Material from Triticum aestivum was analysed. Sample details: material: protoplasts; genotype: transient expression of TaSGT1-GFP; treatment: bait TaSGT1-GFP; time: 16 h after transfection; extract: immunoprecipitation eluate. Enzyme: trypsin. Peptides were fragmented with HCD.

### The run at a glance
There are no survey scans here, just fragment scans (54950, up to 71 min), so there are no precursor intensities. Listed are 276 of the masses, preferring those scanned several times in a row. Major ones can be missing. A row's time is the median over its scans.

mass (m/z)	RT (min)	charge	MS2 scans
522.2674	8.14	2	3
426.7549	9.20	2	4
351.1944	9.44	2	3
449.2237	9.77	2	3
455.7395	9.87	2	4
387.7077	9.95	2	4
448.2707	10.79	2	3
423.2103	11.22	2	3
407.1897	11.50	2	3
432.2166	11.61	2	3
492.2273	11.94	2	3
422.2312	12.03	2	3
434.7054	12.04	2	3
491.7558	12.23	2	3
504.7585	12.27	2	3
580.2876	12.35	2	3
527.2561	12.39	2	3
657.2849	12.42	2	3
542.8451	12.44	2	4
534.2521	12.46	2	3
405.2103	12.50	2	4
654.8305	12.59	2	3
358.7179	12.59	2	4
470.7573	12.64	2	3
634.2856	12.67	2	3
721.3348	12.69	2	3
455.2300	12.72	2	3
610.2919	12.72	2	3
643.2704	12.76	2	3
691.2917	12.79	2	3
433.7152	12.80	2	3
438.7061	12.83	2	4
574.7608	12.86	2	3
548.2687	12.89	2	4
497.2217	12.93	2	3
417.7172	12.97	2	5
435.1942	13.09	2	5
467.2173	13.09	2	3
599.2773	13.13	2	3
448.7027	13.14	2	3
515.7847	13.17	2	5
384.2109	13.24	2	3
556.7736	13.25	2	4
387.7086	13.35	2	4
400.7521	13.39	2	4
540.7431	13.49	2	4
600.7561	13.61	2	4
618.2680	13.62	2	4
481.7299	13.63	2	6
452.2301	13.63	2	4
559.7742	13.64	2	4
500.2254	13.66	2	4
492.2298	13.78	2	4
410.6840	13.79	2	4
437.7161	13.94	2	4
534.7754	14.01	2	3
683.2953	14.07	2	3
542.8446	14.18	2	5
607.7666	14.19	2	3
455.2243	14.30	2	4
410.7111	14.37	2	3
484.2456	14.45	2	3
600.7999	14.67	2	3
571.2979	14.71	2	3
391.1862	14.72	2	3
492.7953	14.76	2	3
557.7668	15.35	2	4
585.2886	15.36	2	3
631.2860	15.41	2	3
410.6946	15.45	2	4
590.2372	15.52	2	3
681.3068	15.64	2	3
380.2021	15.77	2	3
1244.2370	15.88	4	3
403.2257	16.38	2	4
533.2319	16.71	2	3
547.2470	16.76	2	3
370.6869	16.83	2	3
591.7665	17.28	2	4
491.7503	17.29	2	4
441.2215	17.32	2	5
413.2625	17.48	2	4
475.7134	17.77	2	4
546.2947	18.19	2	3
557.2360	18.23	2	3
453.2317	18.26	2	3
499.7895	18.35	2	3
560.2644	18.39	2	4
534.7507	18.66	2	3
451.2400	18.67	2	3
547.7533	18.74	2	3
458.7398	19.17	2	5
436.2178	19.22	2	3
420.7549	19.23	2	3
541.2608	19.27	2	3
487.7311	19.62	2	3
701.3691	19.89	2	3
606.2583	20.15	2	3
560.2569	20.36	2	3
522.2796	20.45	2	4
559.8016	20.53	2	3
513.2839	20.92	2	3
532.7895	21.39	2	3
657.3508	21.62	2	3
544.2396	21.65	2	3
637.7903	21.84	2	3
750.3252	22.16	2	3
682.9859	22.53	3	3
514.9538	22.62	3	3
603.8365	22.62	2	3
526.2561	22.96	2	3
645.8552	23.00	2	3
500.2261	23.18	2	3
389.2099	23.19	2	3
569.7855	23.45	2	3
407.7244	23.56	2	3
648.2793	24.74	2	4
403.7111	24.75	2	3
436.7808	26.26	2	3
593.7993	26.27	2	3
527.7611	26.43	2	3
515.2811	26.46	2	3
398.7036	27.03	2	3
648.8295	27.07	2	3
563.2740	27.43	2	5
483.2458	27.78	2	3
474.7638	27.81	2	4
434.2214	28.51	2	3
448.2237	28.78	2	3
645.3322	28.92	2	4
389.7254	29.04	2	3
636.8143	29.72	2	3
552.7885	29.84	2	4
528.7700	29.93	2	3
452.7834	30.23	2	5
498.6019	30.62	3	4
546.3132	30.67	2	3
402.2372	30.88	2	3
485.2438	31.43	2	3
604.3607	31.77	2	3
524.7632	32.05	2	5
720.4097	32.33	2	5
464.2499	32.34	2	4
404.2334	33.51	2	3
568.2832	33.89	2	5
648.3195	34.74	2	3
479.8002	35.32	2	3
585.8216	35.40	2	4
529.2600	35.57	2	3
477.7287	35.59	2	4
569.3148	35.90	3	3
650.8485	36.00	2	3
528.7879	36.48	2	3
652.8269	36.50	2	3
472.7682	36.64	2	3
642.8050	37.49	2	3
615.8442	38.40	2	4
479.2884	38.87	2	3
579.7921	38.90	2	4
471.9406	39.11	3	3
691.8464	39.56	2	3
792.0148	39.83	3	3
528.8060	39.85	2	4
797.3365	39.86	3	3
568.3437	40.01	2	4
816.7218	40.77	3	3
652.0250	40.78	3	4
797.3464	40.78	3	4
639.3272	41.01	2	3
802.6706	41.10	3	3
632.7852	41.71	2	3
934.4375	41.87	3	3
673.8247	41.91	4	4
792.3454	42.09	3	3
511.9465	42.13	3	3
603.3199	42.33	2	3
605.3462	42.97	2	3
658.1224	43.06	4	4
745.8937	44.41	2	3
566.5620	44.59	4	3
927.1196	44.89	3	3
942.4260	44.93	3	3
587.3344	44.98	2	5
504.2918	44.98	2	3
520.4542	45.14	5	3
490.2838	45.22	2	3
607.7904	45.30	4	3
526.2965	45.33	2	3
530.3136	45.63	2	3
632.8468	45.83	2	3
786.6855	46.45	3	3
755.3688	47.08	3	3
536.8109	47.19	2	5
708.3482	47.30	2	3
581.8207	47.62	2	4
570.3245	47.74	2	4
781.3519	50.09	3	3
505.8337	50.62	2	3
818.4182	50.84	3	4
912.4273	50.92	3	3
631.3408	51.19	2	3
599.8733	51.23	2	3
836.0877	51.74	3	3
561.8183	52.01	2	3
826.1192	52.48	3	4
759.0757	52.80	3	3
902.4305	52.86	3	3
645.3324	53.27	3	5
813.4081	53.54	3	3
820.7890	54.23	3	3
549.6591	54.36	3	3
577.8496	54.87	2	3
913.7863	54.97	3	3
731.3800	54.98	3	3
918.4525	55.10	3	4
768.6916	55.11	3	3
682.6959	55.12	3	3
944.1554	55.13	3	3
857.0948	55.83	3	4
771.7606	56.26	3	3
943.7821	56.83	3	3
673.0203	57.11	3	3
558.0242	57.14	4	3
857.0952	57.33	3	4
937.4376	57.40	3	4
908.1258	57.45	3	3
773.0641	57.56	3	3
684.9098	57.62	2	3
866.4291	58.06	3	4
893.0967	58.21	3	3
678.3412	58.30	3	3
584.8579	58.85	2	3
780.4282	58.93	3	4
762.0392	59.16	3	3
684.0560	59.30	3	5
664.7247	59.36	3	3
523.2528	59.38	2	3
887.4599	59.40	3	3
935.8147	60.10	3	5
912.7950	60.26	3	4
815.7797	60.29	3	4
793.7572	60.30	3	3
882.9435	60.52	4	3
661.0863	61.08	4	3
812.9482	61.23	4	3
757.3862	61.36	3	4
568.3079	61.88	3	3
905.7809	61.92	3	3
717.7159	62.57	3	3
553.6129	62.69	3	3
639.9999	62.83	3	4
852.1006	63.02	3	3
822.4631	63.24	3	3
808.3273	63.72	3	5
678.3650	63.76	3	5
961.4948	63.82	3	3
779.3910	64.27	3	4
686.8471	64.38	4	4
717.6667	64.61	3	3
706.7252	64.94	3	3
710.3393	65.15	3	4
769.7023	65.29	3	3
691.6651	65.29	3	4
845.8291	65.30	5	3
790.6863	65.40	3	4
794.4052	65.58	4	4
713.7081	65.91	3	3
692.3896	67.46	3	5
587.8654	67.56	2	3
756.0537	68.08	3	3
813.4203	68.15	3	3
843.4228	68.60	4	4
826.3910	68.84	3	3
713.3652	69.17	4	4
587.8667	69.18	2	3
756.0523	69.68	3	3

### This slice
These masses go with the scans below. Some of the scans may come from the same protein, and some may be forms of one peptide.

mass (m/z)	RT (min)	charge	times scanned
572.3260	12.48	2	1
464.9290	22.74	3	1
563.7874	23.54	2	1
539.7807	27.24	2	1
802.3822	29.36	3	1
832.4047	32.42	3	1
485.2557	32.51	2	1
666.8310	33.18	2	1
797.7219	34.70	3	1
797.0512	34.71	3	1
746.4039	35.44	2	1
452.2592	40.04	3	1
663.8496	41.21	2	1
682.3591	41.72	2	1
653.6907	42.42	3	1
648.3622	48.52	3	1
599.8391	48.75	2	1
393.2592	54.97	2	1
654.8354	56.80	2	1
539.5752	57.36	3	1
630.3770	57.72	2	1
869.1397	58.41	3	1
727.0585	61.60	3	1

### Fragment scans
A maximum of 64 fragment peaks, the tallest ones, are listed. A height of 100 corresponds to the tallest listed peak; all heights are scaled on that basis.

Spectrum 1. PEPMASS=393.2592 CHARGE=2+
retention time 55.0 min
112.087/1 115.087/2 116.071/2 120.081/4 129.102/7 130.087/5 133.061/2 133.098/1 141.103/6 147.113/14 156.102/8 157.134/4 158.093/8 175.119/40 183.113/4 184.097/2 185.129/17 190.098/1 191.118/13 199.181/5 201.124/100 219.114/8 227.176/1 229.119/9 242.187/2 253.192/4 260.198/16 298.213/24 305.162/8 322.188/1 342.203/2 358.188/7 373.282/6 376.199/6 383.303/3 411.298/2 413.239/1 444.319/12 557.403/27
Possible identities: {"DILALIK": "85%", "DLIALLK": "10%"}
Explained peaks (best match): y1 147.113 | y2 260.198 | y3 373.282 | y4 444.319 | y5 557.403 | b2 229.119 | b3 342.203 | b4 413.239 | y1-H2O 129.102 | y1-NH3 130.087 | y2-H2O 242.187 | a2 201.124 | internal LA-CO 157.134 | internal LA 185.129 | internal IL-CO 199.181 | internal IL 227.176 | internal ILA 298.213 | internal ILAL 411.298

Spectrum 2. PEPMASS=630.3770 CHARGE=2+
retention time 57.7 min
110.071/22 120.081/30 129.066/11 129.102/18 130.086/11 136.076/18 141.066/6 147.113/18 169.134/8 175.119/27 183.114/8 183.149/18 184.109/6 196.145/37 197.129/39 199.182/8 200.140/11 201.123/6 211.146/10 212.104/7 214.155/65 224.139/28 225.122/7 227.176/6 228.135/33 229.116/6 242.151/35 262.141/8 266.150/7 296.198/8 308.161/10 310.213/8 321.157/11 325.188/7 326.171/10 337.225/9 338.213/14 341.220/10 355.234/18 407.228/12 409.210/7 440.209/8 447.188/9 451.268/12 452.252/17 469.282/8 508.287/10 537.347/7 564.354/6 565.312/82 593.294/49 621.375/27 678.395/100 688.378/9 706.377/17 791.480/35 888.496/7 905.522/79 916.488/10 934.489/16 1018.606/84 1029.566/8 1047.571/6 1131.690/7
Possible identities: {"QLLNILGAVYR": "99%"}
Explained peaks: y1 175.119 | y4 508.287 | y5 565.312 | y6 678.395 | y7 791.480 | y8 905.522 | y9 1018.606 | y10 1131.690 | b2 242.151 | b3 355.234 | b4 469.282 | y2-NH3 321.157 | y8-NH3 888.496 | b2-H2O 224.139 | b2-NH3 225.122 | b3-H2O 337.225 | b4-H2O 451.268 | b4-NH3 452.252 | b5-H2O 564.354 | a2 214.155 | precursor-H2O 2+ 621.375 | internal GA 129.066 | internal LL-CO 199.182 | internal LN-CO 200.140 | internal LL 227.176 | internal LN 228.135 | internal LLN 341.220 | imm(Y) 136.076
Likely co-fragmented peptide: NPLDILPSFDK [z=2] - y1 147.113 | b2 212.104 | y2 262.141 | b3 325.188 | y3 409.210 | y5 593.294 | y6 706.377 | y8 934.489 | y9 1047.571

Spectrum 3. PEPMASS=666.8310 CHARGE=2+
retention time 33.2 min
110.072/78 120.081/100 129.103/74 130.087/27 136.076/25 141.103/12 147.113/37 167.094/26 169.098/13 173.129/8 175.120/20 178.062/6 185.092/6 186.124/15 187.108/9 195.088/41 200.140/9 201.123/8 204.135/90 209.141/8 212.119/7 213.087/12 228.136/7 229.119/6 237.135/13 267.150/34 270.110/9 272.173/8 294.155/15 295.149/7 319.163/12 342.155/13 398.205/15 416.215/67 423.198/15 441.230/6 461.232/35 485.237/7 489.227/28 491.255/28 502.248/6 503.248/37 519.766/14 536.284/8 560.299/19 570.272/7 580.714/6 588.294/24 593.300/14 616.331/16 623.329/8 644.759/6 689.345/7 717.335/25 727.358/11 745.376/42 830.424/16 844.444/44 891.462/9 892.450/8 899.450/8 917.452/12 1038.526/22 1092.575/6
Possible identities: {"FFGHVEISPDGK": "99%"}
Explained peaks: y1 147.113 | y2 204.135 | y3 319.163 | y4 416.215 | y5 503.248 | y6 616.331 | y7 745.376 | y8 844.444 | y9 2+ 491.255 | y10 1038.526 | y10 2+ 519.766 | y11 2+ 593.300 | b2 295.149 | b4 489.227 | b5 588.294 | b6 717.335 | b7 830.424 | b8 917.452 | y1-H2O 129.103 | y1-NH3 130.087 | y2-H2O 186.124 | y2-NH3 187.108 | y4-H2O 398.205 | y5-H2O 485.237 | y7-H2O 727.358 | b8-H2O 899.450 | a2 267.150 | a4 461.232 | a5 560.299 | a6 689.345 | internal GH-CO 167.094 | internal IS-CO 173.129 | internal SP 185.092 | internal GH 195.088 | internal IS 201.123 | internal HV-CO 209.141 | internal PD 213.087 | internal VE 229.119 | internal HV 237.135 | internal PDG 270.110 | internal GHV 294.155 | internal FGH 342.155 | internal GHVE 423.198 | imm(H) 110.072 | imm(F) 120.081

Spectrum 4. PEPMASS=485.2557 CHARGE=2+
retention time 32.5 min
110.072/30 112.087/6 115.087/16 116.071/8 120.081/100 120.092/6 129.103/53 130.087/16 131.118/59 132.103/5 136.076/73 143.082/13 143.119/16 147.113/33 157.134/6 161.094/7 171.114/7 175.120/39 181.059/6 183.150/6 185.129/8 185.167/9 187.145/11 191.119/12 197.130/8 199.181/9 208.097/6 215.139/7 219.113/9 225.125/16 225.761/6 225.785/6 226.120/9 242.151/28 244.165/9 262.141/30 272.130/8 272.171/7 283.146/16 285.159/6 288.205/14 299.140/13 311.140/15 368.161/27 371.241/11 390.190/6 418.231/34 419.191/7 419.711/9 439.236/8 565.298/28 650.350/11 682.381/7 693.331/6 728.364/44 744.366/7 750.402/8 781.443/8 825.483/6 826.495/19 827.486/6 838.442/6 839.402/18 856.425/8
Possible identities: {"LQYFGVDK": "99%"}
Explained peaks: y1 147.113 | y2 262.141 | y4 418.231 | y5 565.298 | y6 728.364 | y7 856.425 | b2 242.151 | y1-H2O 129.103 | y1-NH3 130.087 | y7-NH3 839.402 | y7-H2O 2+ 419.711 | b2-NH3 225.125 | internal YF-CO 283.146 | internal YF 311.140 | internal YFG 368.161 | internal FGVD 419.191 | imm(F) 120.081 | imm(Y) 136.076

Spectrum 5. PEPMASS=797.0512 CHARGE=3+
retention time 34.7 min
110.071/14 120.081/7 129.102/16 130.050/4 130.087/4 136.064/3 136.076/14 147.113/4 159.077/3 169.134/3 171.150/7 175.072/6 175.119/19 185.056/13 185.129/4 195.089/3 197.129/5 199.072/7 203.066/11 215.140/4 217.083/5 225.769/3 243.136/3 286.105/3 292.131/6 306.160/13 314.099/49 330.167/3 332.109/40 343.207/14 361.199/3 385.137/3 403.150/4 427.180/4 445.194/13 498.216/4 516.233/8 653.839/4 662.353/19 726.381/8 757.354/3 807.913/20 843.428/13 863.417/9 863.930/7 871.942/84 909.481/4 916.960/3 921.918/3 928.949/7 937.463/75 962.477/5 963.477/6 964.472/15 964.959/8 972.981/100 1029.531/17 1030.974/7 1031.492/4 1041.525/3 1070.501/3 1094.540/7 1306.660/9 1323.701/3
Possible identities: {"DSEIAMGAYQPYHLANREPAR": "99%"}
Explained peaks: y1 175.119 | y3 343.207 | y11 1323.701 | y11 2+ 662.353 | y12 2+ 726.381 | y13 2+ 807.913 | y14 2+ 843.428 | y15 2+ 871.942 | y16 2+ 937.463 | y17 2+ 972.981 | y18 2+ 1029.531 | b2 203.066 | b3 332.109 | b4 445.194 | b5 516.233 | y11-NH3 1306.660 | y11-NH3 2+ 653.839 | y16-NH3 2+ 928.949 | y17-NH3 2+ 964.472 | b2-H2O 185.056 | b3-H2O 314.099 | b4-H2O 427.180 | b5-H2O 498.216 | a2 175.072 | internal IA 185.129 | internal SE-H2O 199.072 | internal EI-CO 215.140 | internal SE 217.083 | internal EI 243.136 | internal YQ 292.131 | internal SEI 330.167 | imm(H) 110.071 | imm(Y) 136.076

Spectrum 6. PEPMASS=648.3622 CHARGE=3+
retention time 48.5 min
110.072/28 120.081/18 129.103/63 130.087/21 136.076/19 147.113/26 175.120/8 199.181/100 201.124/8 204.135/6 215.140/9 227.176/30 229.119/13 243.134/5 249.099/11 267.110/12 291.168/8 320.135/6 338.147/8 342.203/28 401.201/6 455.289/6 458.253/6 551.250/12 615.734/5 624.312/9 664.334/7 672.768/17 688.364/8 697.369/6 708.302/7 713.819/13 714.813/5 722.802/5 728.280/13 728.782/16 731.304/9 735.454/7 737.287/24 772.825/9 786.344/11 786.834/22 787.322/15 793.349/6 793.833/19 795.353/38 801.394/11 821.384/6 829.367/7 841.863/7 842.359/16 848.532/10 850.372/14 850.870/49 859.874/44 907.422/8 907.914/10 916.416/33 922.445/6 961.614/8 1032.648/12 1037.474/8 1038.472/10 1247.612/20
Possible identities: {"LLDLIKPSYVHIMESGK": "99%"}
Explained peaks: y1 147.113 | y2 204.135 | y3 291.168 | y5 551.250 | y6 664.334 | y7 801.394 | y7 2+ 401.201 | y11 1247.612 | y11 2+ 624.312 | y12 2+ 688.364 | b2 227.176 | b3 342.203 | b4 455.289 | y1-H2O 129.103 | y1-NH3 130.087 | a2 199.181 | internal PSYVHI 697.369 | imm(H) 110.072 | imm(Y) 136.076

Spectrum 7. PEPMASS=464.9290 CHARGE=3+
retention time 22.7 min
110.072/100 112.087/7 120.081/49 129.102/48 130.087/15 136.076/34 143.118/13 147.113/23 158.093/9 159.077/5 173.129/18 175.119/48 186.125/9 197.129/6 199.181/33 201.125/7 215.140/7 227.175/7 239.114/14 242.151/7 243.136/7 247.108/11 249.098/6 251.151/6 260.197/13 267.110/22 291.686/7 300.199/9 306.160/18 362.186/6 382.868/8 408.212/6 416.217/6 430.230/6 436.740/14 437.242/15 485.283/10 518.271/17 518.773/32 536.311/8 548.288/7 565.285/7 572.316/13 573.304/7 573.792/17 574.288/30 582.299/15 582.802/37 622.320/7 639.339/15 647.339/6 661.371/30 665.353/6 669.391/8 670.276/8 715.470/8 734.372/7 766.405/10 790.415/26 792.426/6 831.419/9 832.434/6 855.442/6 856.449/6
Possible identities: {"KKQEITEFELK": "99%"}
Explained peaks: y1 147.113 | y2 260.197 | y4 536.311 | y5 665.353 | y6 766.405 | b2 2+ 129.102 | y1-NH3 130.087 | y5-H2O 647.339 | imm(F) 120.081
Likely co-fragmented peptide: HELLEMR [z=2] - y1 175.119 | b2 267.110 | y2 306.160 | y4 548.288 | b5 622.320 | y5 661.371 | y6 790.415

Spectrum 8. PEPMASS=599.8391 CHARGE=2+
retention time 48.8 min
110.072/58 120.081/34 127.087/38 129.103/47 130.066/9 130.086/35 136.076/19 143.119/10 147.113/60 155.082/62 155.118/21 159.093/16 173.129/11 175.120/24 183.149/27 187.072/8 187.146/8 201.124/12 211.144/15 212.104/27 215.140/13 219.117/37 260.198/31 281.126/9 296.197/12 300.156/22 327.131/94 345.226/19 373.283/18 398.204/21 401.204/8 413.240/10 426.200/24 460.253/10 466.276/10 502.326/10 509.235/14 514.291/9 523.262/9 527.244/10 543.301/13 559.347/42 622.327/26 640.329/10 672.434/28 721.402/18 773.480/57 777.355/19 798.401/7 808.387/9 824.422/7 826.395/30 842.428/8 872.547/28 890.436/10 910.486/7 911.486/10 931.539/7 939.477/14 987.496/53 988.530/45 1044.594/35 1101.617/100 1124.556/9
Possible identities: {"PGGDVTLGELLK": "99%"}
Explained peaks: y1 147.113 | y2 260.198 | y3 373.283 | y4 502.326 | y5 559.347 | y6 672.434 | y7 773.480 | y8 872.547 | y10 1044.594 | y11 1101.617 | b2 155.082 | b3 212.104 | b4 327.131 | b5 426.200 | b6 527.244 | b7 640.329 | b9 826.395 | b10 939.477 | y1-H2O 129.103 | y1-NH3 130.086 | y10-NH3 2+ 514.291 | b6-H2O 509.235 | b7-H2O 622.327 | b9-H2O 808.387 | a2 127.087 | a5 398.204 | a9 798.401 | a10 911.486 | internal VT-CO 173.129 | internal GE 187.072 | internal TL-CO 187.146 | internal VT 201.124 | internal TL 215.140 | internal LGE 300.156 | internal TLGE 401.204 | internal LGEL 413.240

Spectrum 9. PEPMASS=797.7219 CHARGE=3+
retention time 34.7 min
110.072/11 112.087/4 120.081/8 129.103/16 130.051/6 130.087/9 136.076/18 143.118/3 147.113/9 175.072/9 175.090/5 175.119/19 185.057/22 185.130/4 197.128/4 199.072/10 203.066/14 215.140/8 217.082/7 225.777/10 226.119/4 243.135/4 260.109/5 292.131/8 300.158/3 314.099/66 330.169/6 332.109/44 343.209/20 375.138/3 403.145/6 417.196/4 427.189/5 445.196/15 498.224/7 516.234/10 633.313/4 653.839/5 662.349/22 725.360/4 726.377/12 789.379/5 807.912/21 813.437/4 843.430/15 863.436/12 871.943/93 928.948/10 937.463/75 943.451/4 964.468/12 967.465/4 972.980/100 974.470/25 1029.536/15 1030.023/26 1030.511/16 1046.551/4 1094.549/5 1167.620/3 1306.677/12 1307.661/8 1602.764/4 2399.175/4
Possible identities: {"DSEIAMGAYQPYHLANREPAR with an M+2 precursor": "99%"}
Explained peaks: y1 175.119 | y3 343.209 | y7 813.437 | y11 2+ 662.349 | y12 2+ 726.377 | y13 2+ 807.912 | y14 2+ 843.430 | y15 2+ 871.943 | y16 2+ 937.463 | y17 2+ 972.980 | y18 2+ 1029.536 | b2 203.066 | b3 332.109 | b4 445.196 | b5 516.234 | y9-NH3 1046.551 | y11-NH3 1306.677 | y11-NH3 2+ 653.839 | y15-NH3 2+ 863.436 | y16-NH3 2+ 928.948 | y17-NH3 2+ 964.468 | b2-H2O 185.057 | b3-H2O 314.099 | b4-H2O 427.189 | b5-H2O 498.224 | a2 175.072 | a4 417.196 | internal IA 185.130 | internal SE-H2O 199.072 | internal EI-CO 215.140 | internal SE 217.082 | internal QP 226.119 | internal EI 243.135 | internal AMG 260.109 | internal YQ 292.131 | internal SEI 330.169 | imm(H) 110.072 | imm(R-NH3) 112.087 | imm(Y) 136.076

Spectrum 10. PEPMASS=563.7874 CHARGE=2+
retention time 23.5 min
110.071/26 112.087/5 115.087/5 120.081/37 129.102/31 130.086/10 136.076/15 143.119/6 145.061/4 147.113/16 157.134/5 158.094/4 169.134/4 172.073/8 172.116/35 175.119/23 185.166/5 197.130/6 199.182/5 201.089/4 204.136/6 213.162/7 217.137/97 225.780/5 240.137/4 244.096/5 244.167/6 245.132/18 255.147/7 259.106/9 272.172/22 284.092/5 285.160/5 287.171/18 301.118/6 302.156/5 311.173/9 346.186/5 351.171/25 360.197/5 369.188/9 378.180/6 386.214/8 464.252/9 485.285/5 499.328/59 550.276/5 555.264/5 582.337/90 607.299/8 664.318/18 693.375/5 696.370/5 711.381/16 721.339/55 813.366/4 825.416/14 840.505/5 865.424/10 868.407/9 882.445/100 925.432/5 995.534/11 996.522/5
Possible identities: {"MLGNEPVNPR": "99%"}
Explained peaks: y1 175.119 | y2 272.172 | y3 386.214 | y4 485.285 | y5 582.337 | y6 711.381 | y7 825.416 | y8 882.445 | y9 995.534 | b2 245.132 | b3 302.156 | y1-NH3 158.094 | y2-NH3 255.147 | y3-NH3 369.188 | y6-H2O 693.375 | y8-NH3 865.424 | a2 217.137 | internal PV-CO 169.134 | internal GN 172.073 | internal PV 197.130 | internal PVN 311.173 | imm(R-NH3) 112.087

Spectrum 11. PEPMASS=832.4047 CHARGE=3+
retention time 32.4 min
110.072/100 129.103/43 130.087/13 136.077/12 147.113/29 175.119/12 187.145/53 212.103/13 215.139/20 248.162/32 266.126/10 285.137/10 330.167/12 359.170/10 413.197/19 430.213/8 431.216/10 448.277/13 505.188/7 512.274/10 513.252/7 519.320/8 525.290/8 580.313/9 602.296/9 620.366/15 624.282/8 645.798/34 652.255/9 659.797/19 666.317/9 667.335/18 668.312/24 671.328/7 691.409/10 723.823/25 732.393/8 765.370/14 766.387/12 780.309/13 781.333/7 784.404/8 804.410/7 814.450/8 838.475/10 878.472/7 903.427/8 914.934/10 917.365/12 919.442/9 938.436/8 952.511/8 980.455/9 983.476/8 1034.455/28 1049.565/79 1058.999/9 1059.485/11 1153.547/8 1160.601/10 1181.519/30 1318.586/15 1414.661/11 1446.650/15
Possible identities: {"TLDTVHHDDFHQPNFATASITK": "99%"}
Explained peaks: y1 147.113 | y2 248.162 | y4 448.277 | y5 519.320 | y6 620.366 | y7 691.409 | y8 838.475 | y9 952.511 | y10 1049.565 | y10 2+ 525.290 | y16 2+ 914.934 | y17 2+ 983.476 | b2 215.139 | b3 330.167 | b4 431.216 | b6 667.335 | b7 804.410 | b8 919.442 | b9 1034.455 | b10 1181.519 | b11 1318.586 | b11 2+ 659.797 | b12 1446.650 | b12 2+ 723.823 | b16 2+ 938.436 | y1-H2O 129.103 | y1-NH3 130.087 | y11-NH3 1160.601 | y11-H2O 2+ 580.313 | b4-H2O 413.197 | b5-H2O 512.274 | b19-NH3 2+ 1059.485 | a2 187.145 | internal PN 212.103 | internal HQ 266.126 | internal FH 285.137 | internal PNF 359.170 | internal PNFA 430.213 | internal PNFATA 602.296 | imm(H) 110.072

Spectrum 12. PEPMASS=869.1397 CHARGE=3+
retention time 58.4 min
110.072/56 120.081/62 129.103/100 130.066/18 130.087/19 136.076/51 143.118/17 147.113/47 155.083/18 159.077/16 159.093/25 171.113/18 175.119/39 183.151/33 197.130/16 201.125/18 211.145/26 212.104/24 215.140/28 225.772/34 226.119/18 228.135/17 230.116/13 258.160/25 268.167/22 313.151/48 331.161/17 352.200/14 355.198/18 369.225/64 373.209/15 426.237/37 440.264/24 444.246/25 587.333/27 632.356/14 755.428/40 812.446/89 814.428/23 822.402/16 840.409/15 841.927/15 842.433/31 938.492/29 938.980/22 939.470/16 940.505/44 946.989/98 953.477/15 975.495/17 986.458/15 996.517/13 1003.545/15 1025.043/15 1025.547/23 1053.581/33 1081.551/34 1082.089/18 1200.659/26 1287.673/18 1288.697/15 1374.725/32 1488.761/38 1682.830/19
Possible identities: {"ASATLLGVPLGHNSSFLQGPAFAPPR": "90%"}
Explained peaks: y1 175.119 | y3 369.225 | y4 440.264 | y5 587.333 | y7 755.428 | y8 812.446 | y9 940.505 | y10 1053.581 | y11 1200.659 | y12 1287.673 | y13 1374.725 | y14 1488.761 | y16 1682.830 | y16 2+ 841.927 | y18 2+ 946.989 | y19 2+ 996.517 | y20 2+ 1025.043 | b2 159.077 | b3 230.116 | b4 331.161 | b5 444.246 | y3-NH3 352.200 | y18-NH3 2+ 938.492 | b3-H2O 212.104 | b4-H2O 313.151 | b5-H2O 426.237 | internal LG-CO 143.118 | internal GP 155.083 | internal LG 171.113 | internal PL-CO 183.151 | internal VP 197.130 | internal PL 211.145 | internal TL 215.140 | internal GPA 226.119 | internal PLG 268.167 | internal SATL 373.209 | imm(H) 110.072 | imm(F) 120.081 | y20 2+ isotope 1025.547

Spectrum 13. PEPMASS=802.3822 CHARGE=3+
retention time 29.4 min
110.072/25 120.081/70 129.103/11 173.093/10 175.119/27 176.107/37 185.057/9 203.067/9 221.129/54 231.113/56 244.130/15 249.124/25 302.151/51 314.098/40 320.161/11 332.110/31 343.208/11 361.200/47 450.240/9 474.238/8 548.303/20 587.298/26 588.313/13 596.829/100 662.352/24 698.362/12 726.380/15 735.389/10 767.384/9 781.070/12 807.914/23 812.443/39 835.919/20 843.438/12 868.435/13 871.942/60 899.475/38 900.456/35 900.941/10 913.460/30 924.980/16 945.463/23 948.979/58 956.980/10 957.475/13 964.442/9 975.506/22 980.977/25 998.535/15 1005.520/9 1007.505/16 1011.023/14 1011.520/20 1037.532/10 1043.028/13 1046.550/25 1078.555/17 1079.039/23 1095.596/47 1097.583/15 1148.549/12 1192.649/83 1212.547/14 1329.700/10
Relative to scan 5, the neutral mass is about 15.99 Da heavier. Recurring here: scan 5's b3, y1, y3, y11 2+, y12 2+, y13 2+, y14 2+ and y15 2+. Shifted by that mass, divided by the ion's charge: that scan's y16 2+ to 945.463, y17 2+ to 980.977.
Possible identities: {"DSEIAM(+15.99)GAYQPYHLANREPAR": "99%"}
Explained peaks: y1 175.119 | y3 343.208 | y11 2+ 662.352 | y12 2+ 726.380 | y13 2+ 807.914 | y14 2+ 843.438 | y15 2+ 871.942 | y16 2+ 945.463 | y17 2+ 980.977 | b2 203.067 | b3 332.110 | y9-NH3 1046.550 | y16-CH4SO 2+ 913.460 | y17-CH4SO 2+ 948.979 | b2-H2O 185.057 | b3-H2O 314.098 | imm(H) 110.072

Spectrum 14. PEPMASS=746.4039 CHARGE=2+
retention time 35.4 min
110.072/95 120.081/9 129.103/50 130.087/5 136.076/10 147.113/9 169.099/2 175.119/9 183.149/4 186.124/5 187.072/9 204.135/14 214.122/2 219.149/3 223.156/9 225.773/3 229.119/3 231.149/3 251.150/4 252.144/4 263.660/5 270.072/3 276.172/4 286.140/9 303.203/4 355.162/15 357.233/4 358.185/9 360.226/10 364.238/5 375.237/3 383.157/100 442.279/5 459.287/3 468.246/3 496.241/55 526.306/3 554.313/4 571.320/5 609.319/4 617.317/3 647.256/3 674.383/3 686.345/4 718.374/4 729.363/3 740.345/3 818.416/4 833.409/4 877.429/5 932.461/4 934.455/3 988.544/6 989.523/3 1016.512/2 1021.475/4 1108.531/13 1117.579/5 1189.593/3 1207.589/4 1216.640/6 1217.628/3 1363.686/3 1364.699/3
Possible identities: {"KFVEGIEETVGVGK": "99%"}
Explained peaks: y1 147.113 | y2 204.135 | y3 303.203 | y4 360.226 | y5 459.287 | y8 818.416 | y10 988.544 | y11 1117.579 | y12 1216.640 | y13 1363.686 | b2 276.172 | b3 375.237 | b6 674.383 | b8 932.461 | b11 1189.593 | y1-H2O 129.103 | y1-NH3 130.087 | y2-H2O 186.124 | b3-H2O 357.233 | b9-NH3 1016.512 | imm(F) 120.081 | y13 isotope 1364.699

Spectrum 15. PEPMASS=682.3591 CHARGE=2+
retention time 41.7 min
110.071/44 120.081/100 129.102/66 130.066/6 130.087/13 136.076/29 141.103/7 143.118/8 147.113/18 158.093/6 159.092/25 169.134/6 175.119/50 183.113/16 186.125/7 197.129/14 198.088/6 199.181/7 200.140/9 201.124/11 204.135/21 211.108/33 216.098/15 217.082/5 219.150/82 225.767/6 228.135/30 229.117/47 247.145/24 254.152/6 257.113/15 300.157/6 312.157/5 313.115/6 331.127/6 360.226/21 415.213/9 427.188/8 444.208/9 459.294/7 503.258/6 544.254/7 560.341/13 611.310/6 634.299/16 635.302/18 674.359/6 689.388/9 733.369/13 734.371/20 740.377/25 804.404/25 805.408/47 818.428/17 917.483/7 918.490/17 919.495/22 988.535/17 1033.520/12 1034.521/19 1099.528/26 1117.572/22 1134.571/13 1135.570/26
Relative to scan 14, this peptide measures about 128.09 Da lighter. Shared peaks include that scan's y1, y2, y4, y5, y8, y10 and y11. Moved by the same mass: that scan's b3 to 247.145 (b2 here).
Possible identities: {"FVEGIEETVGVGK": "99%"}
Explained peaks: y1 147.113 | y2 204.135 | y4 360.226 | y5 459.294 | y6 560.341 | y7 689.388 | y8 818.428 | y10 988.535 | y11 1117.572 | b2 247.145 | y1-H2O 129.102 | y1-NH3 130.087 | y2-H2O 186.125 | a2 219.150 | internal EGI 300.157 | imm(F) 120.081
Likely co-fragmented peptide: LNTDIAVMNVDR [z=2] - y1 175.119 | b2 228.135 | b4 444.208 | y4 503.258 | y5 634.299 | y6 733.369 | y7 804.404

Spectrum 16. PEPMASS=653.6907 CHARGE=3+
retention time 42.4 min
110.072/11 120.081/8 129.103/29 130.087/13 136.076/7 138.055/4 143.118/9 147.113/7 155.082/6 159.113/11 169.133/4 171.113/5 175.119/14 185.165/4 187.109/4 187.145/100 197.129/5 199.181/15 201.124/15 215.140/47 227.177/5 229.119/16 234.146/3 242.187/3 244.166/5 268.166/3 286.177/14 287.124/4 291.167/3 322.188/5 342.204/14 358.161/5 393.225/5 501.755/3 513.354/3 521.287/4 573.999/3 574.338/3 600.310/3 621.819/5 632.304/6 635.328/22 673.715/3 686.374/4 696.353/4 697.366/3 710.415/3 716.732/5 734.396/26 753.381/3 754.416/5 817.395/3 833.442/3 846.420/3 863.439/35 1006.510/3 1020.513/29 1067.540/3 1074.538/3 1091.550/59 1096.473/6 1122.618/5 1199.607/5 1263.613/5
Compared with scan 6, the neutral mass is about 15.99 Da heavier. The peaks in common include that scan's b2, b3, y1 and y3. Shifted by that mass, divided by the ion's charge: that scan's y7 to 817.395, y11 to 1263.613, y11 2+ to 632.304, y12 2+ to 696.353.
Possible identities: {"LLDLIKPSYVHIM(+15.99)ESGK": "90%"}
Explained peaks: y1 147.113 | y3 291.167 | y7 817.395 | y11 1263.613 | y11 2+ 632.304 | y12 2+ 696.353 | b2 227.177 | b3 342.204 | y1-H2O 129.103 | y1-NH3 130.087 | y2-NH3 187.109 | y11-CH4SO 1199.607 | y11-CH4SO 2+ 600.310 | a2 199.181 | imm(H) 110.072 | imm(Y) 136.076

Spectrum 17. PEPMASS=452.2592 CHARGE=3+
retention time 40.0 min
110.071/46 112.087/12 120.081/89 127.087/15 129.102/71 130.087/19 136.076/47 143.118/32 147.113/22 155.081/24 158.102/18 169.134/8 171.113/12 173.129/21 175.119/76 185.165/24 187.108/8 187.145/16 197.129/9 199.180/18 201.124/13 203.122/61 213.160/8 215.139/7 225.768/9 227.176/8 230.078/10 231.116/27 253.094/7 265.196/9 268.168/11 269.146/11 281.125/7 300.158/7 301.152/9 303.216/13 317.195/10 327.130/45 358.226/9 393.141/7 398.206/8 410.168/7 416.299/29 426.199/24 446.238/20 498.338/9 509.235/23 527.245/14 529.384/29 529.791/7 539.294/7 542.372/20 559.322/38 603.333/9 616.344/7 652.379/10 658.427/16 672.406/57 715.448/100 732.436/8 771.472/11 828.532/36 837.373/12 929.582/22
Relative to scan 8, this peptide measures about 156.09 Da heavier. The peaks in common include that scan's b2, b4, b5 and b6. Moved by the same mass: scan 8's y2 to 416.299 (y3 here), y3 to 529.384 (y4 here), y4 to 658.427 (y5 here), y5 to 715.448 (y6 here), y6 to 828.532 (y7 here).
Possible identities: {"PGGDVTLGELLKR": "99%"}
Explained peaks: y1 175.119 | y2 303.216 | y3 416.299 | y4 529.384 | y4 2+ 265.196 | y5 658.427 | y6 715.448 | y6 2+ 358.226 | y7 828.532 | y8 929.582 | b2 155.081 | b4 327.130 | b5 426.199 | b6 527.245 | b6-H2O 509.235 | a2 127.087 | a5 398.206 | internal GGD 230.078 | internal LGE 300.158 | imm(R-NH3) 112.087

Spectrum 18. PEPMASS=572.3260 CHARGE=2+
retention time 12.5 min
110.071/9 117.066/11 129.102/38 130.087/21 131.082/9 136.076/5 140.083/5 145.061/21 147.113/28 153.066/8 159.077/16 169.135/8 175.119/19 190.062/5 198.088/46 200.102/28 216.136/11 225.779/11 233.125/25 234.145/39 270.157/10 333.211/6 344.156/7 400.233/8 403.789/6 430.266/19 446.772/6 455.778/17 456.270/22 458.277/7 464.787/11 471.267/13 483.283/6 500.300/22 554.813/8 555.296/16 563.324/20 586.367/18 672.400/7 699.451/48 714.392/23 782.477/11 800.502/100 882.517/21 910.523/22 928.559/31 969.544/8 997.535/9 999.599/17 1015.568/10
Possible identities: {"GSAQTLRPVSK": "99%"}
Explained peaks: y1 147.113 | y2 234.145 | y3 333.211 | y4 430.266 | y5 586.367 | y6 699.451 | y7 800.502 | y8 928.559 | y8 2+ 464.787 | y9 999.599 | y9 2+ 500.300 | b2 145.061 | b4 344.156 | b7 714.392 | b9 910.523 | b10 997.535 | y1-H2O 129.102 | y1-NH3 130.087 | y2-H2O 216.136 | y8-H2O 2+ 455.778 | y8-NH3 2+ 456.270 | b3-H2O 198.088 | a2 117.066 | a9 882.517 | a10 969.544 | precursor-H2O 2+ 563.324 | internal SA-CO 131.082 | internal SA 159.077 | internal AQ 200.102

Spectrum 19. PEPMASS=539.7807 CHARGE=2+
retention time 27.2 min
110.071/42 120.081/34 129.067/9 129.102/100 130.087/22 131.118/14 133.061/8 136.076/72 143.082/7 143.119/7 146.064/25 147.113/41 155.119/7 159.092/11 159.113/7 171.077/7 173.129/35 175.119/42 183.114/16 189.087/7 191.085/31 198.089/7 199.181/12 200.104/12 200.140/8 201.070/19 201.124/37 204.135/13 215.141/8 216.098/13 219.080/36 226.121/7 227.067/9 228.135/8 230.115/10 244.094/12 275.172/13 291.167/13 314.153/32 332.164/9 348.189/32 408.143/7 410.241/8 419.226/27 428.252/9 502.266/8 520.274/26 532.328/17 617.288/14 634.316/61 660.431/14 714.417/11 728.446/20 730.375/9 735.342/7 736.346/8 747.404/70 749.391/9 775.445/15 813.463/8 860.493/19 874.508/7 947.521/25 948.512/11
Possible identities: {"MSILNTAGSGK": "99%"}
Explained peaks: y1 147.113 | y2 204.135 | y3 291.167 | y4 348.189 | y5 419.226 | y6 520.274 | y7 634.316 | y8 747.404 | y9 860.493 | y10 947.521 | b2 219.080 | b3 332.164 | y1-H2O 129.102 | y1-NH3 130.087 | y6-H2O 502.266 | y7-NH3 617.288 | y8-NH3 730.375 | b2-H2O 201.070 | b3-H2O 314.153 | a2 191.085 | internal AG 129.067 | internal SI-CO 173.129 | internal SI-H2O 183.114 | internal NT-H2O 198.089 | internal LN-CO 200.140 | internal SI 201.124 | internal NT 216.098 | internal LN 228.135 | internal TAG 230.115 | internal SILN 428.252

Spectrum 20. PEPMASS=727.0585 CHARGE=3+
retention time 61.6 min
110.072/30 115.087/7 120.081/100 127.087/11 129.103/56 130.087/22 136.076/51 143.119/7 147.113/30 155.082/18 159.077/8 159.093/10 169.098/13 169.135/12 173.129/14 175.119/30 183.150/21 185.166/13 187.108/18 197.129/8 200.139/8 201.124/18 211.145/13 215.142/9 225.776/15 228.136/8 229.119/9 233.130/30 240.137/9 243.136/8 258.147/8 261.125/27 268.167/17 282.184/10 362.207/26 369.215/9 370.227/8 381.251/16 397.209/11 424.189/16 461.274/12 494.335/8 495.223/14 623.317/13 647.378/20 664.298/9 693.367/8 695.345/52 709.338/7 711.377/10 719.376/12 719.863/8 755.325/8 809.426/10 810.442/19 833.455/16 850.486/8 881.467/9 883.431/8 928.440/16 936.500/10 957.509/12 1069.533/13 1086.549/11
Possible identities: {"EKDGLPALGPLEFYSVVSQK with an M+2 precursor": "99%"}
Explained peaks: y1 147.113 | y3 362.207 | y4 461.274 | y6 647.378 | y7 810.442 | y8 957.509 | y9 1086.549 | b2 258.147 | b7 711.377 | b9 881.467 | b15 2+ 809.426 | y1-H2O 129.103 | y1-NH3 130.087 | y7-NH3 2+ 397.209 | y9-NH3 1069.533 | b2-H2O 240.137 | b6-NH3 623.317 | b7-H2O 693.367 | internal GLP 268.167 | internal LPA 282.184 | internal LGPL 381.251 | imm(F) 120.081 | imm(Y) 136.076

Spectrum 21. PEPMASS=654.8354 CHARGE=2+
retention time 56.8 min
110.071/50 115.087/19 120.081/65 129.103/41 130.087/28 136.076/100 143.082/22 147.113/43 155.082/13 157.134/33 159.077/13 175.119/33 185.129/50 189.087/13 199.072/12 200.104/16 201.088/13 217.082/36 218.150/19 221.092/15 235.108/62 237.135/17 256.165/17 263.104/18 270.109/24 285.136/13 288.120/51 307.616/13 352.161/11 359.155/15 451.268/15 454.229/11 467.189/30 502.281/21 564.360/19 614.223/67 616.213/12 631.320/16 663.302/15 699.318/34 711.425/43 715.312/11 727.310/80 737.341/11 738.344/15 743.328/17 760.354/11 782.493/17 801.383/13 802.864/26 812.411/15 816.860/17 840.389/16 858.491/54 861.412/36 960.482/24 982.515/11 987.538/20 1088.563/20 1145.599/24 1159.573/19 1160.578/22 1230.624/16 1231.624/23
Possible identities: {"YGTEFFILYR": "99%"}
Explained peaks: y1 175.119 | y3 451.268 | y4 564.360 | y5 711.425 | y6 858.491 | y7 987.538 | y8 1088.563 | y9 1145.599 | b2 221.092 | b6-H2O 727.310 | b7-H2O 840.389 | internal GTE-H2O 270.109 | internal GTE 288.120 | imm(F) 120.081 | imm(Y) 136.076
Likely co-fragmented peptide: VHDDM(+15.99)LLAASEALAAQVTEEHFAK [z=4] - y1 147.113 | y2 218.150 | b2 237.135 | b3 352.161 | b4 467.189 | y4 502.281 | b5 614.223 | y5 631.320 | y7 861.412 | y8 960.482 | y10 1159.573

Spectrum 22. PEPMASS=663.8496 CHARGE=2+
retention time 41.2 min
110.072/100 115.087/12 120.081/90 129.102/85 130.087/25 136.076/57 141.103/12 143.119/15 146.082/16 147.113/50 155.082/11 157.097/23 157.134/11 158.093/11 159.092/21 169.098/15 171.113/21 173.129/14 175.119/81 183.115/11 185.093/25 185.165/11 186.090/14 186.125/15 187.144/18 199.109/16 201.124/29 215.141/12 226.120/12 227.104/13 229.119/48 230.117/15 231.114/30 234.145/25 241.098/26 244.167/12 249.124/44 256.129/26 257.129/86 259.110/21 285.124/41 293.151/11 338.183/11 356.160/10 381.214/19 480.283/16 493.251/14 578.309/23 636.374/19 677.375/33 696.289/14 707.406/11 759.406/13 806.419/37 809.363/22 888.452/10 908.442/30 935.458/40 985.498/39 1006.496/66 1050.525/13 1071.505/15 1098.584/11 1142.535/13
Possible identities: {"VELPENLEVER": "85%"}
Explained peaks: y1 175.119 | y6 759.406 | y7 888.452 | y8 985.498 | y8 2+ 493.251 | y9 1098.584 | b2 229.119 | y1-NH3 158.093 | a2 201.124

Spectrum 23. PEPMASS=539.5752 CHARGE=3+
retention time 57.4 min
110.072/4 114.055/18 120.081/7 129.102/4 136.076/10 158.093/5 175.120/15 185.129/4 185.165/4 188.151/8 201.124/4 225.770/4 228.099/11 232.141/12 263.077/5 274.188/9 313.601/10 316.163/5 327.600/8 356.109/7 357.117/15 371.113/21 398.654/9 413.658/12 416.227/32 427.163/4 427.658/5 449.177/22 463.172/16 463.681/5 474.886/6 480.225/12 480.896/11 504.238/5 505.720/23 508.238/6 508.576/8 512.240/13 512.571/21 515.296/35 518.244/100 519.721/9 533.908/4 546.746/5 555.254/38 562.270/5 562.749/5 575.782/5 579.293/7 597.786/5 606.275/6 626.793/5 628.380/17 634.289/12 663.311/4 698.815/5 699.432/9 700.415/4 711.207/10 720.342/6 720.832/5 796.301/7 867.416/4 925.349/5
Possible identities: unknown

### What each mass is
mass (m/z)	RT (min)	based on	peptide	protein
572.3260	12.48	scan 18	GSAQTLRPVSK	aspartate--tRNA ligase (A0A3B6KGM6)
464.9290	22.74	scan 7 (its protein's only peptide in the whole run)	KKQEITEFELK	Prefoldin subunit 2 (A0A9R1EY02) (rests on one peptide)
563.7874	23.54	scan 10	MLGNEPVNPR	Phospholipase D (A0A9R1JT54)
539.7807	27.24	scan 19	MSILNTAGSGK	Alpha-glucan phosphorylase, H isozyme (Q9LKJ3)
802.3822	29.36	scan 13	DSEIAM(+15.99)GAYQPYHLANREPAR	Phospholipase D (A0A9R1JT54)
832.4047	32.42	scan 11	TLDTVHHDDFHQPNFATASITK	Phospholipase D (A0A9R1JT54)
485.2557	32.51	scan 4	LQYFGVDK	Phospholipase D (A0A9R1JT54)
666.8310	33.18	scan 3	FFGHVEISPDGK	Alpha-glucan phosphorylase, H isozyme (Q9LKJ3)
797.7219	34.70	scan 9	DSEIAMGAYQPYHLANREPAR with an M+2 precursor	Phospholipase D (A0A9R1JT54)
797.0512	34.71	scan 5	DSEIAMGAYQPYHLANREPAR	Phospholipase D (A0A9R1JT54)
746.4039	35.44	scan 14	KFVEGIEETVGVGK	Phospholipase D (A0A9R1JT54)
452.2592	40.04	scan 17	PGGDVTLGELLKR	Phospholipase D (A0A9R1JT54)
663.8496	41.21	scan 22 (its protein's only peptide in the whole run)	VELPENLEVER	SHSP domain-containing protein (A0A9R1HIT8) (rests on one peptide)
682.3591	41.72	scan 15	FVEGIEETVGVGK	Phospholipase D (A0A9R1JT54)
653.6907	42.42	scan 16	LLDLIKPSYVHIM(+15.99)ESGK	ABC transporter domain-containing protein (A0A3B6JHD6)
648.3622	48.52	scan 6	LLDLIKPSYVHIMESGK	ABC transporter domain-containing protein (A0A3B6JHD6)
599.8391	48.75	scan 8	PGGDVTLGELLK	Phospholipase D (A0A9R1JT54)
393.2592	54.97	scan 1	DILALIK	-
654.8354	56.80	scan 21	YGTEFFILYR	aspartate--tRNA ligase (A0A3B6KGM6)
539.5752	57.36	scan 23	unassigned	-
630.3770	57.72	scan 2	QLLNILGAVYR	a variant or close relative of Alpha-glucan phosphorylase, H isozyme (Q9LKJ3)
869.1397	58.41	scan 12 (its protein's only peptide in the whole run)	ASATLLGVPLGHNSSFLQGPAFAPPR	Arginase 1, mitochondrial (A0A7H4LAS5) (rests on one peptide)
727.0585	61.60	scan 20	EKDGLPALGPLEFYSVVSQK with an M+2 precursor	ABC transporter domain-containing protein (A0A3B6JHD6)

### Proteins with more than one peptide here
- Scans 2, 3 and 19: 3 peptides of Alpha-glucan phosphorylase, H isozyme (Q9LKJ3) or of its close relatives.
- Scans 4, 5, 8, 9, 10, 11, 13, 14, 15 and 17: 8 peptides of Phospholipase D (LOC123069109, A0A9R1JT54). These scans cover residues 36-49, 70-79, 149-156, 251-263, 379-400 and 691-711 of its 812 residues.
- Scans 6, 16 and 20: 2 peptides of ABC transporter domain-containing protein (LOC123097564, A0A3B6JHD6). These scans cover residues 175-194 and 274-290 of its 315 residues.
- Scans 18 and 21: 2 peptides of aspartate--tRNA ligase (LOC123103284, A0A3B6KGM6). These scans cover residues 102-112 and 429-438 of its 546 residues.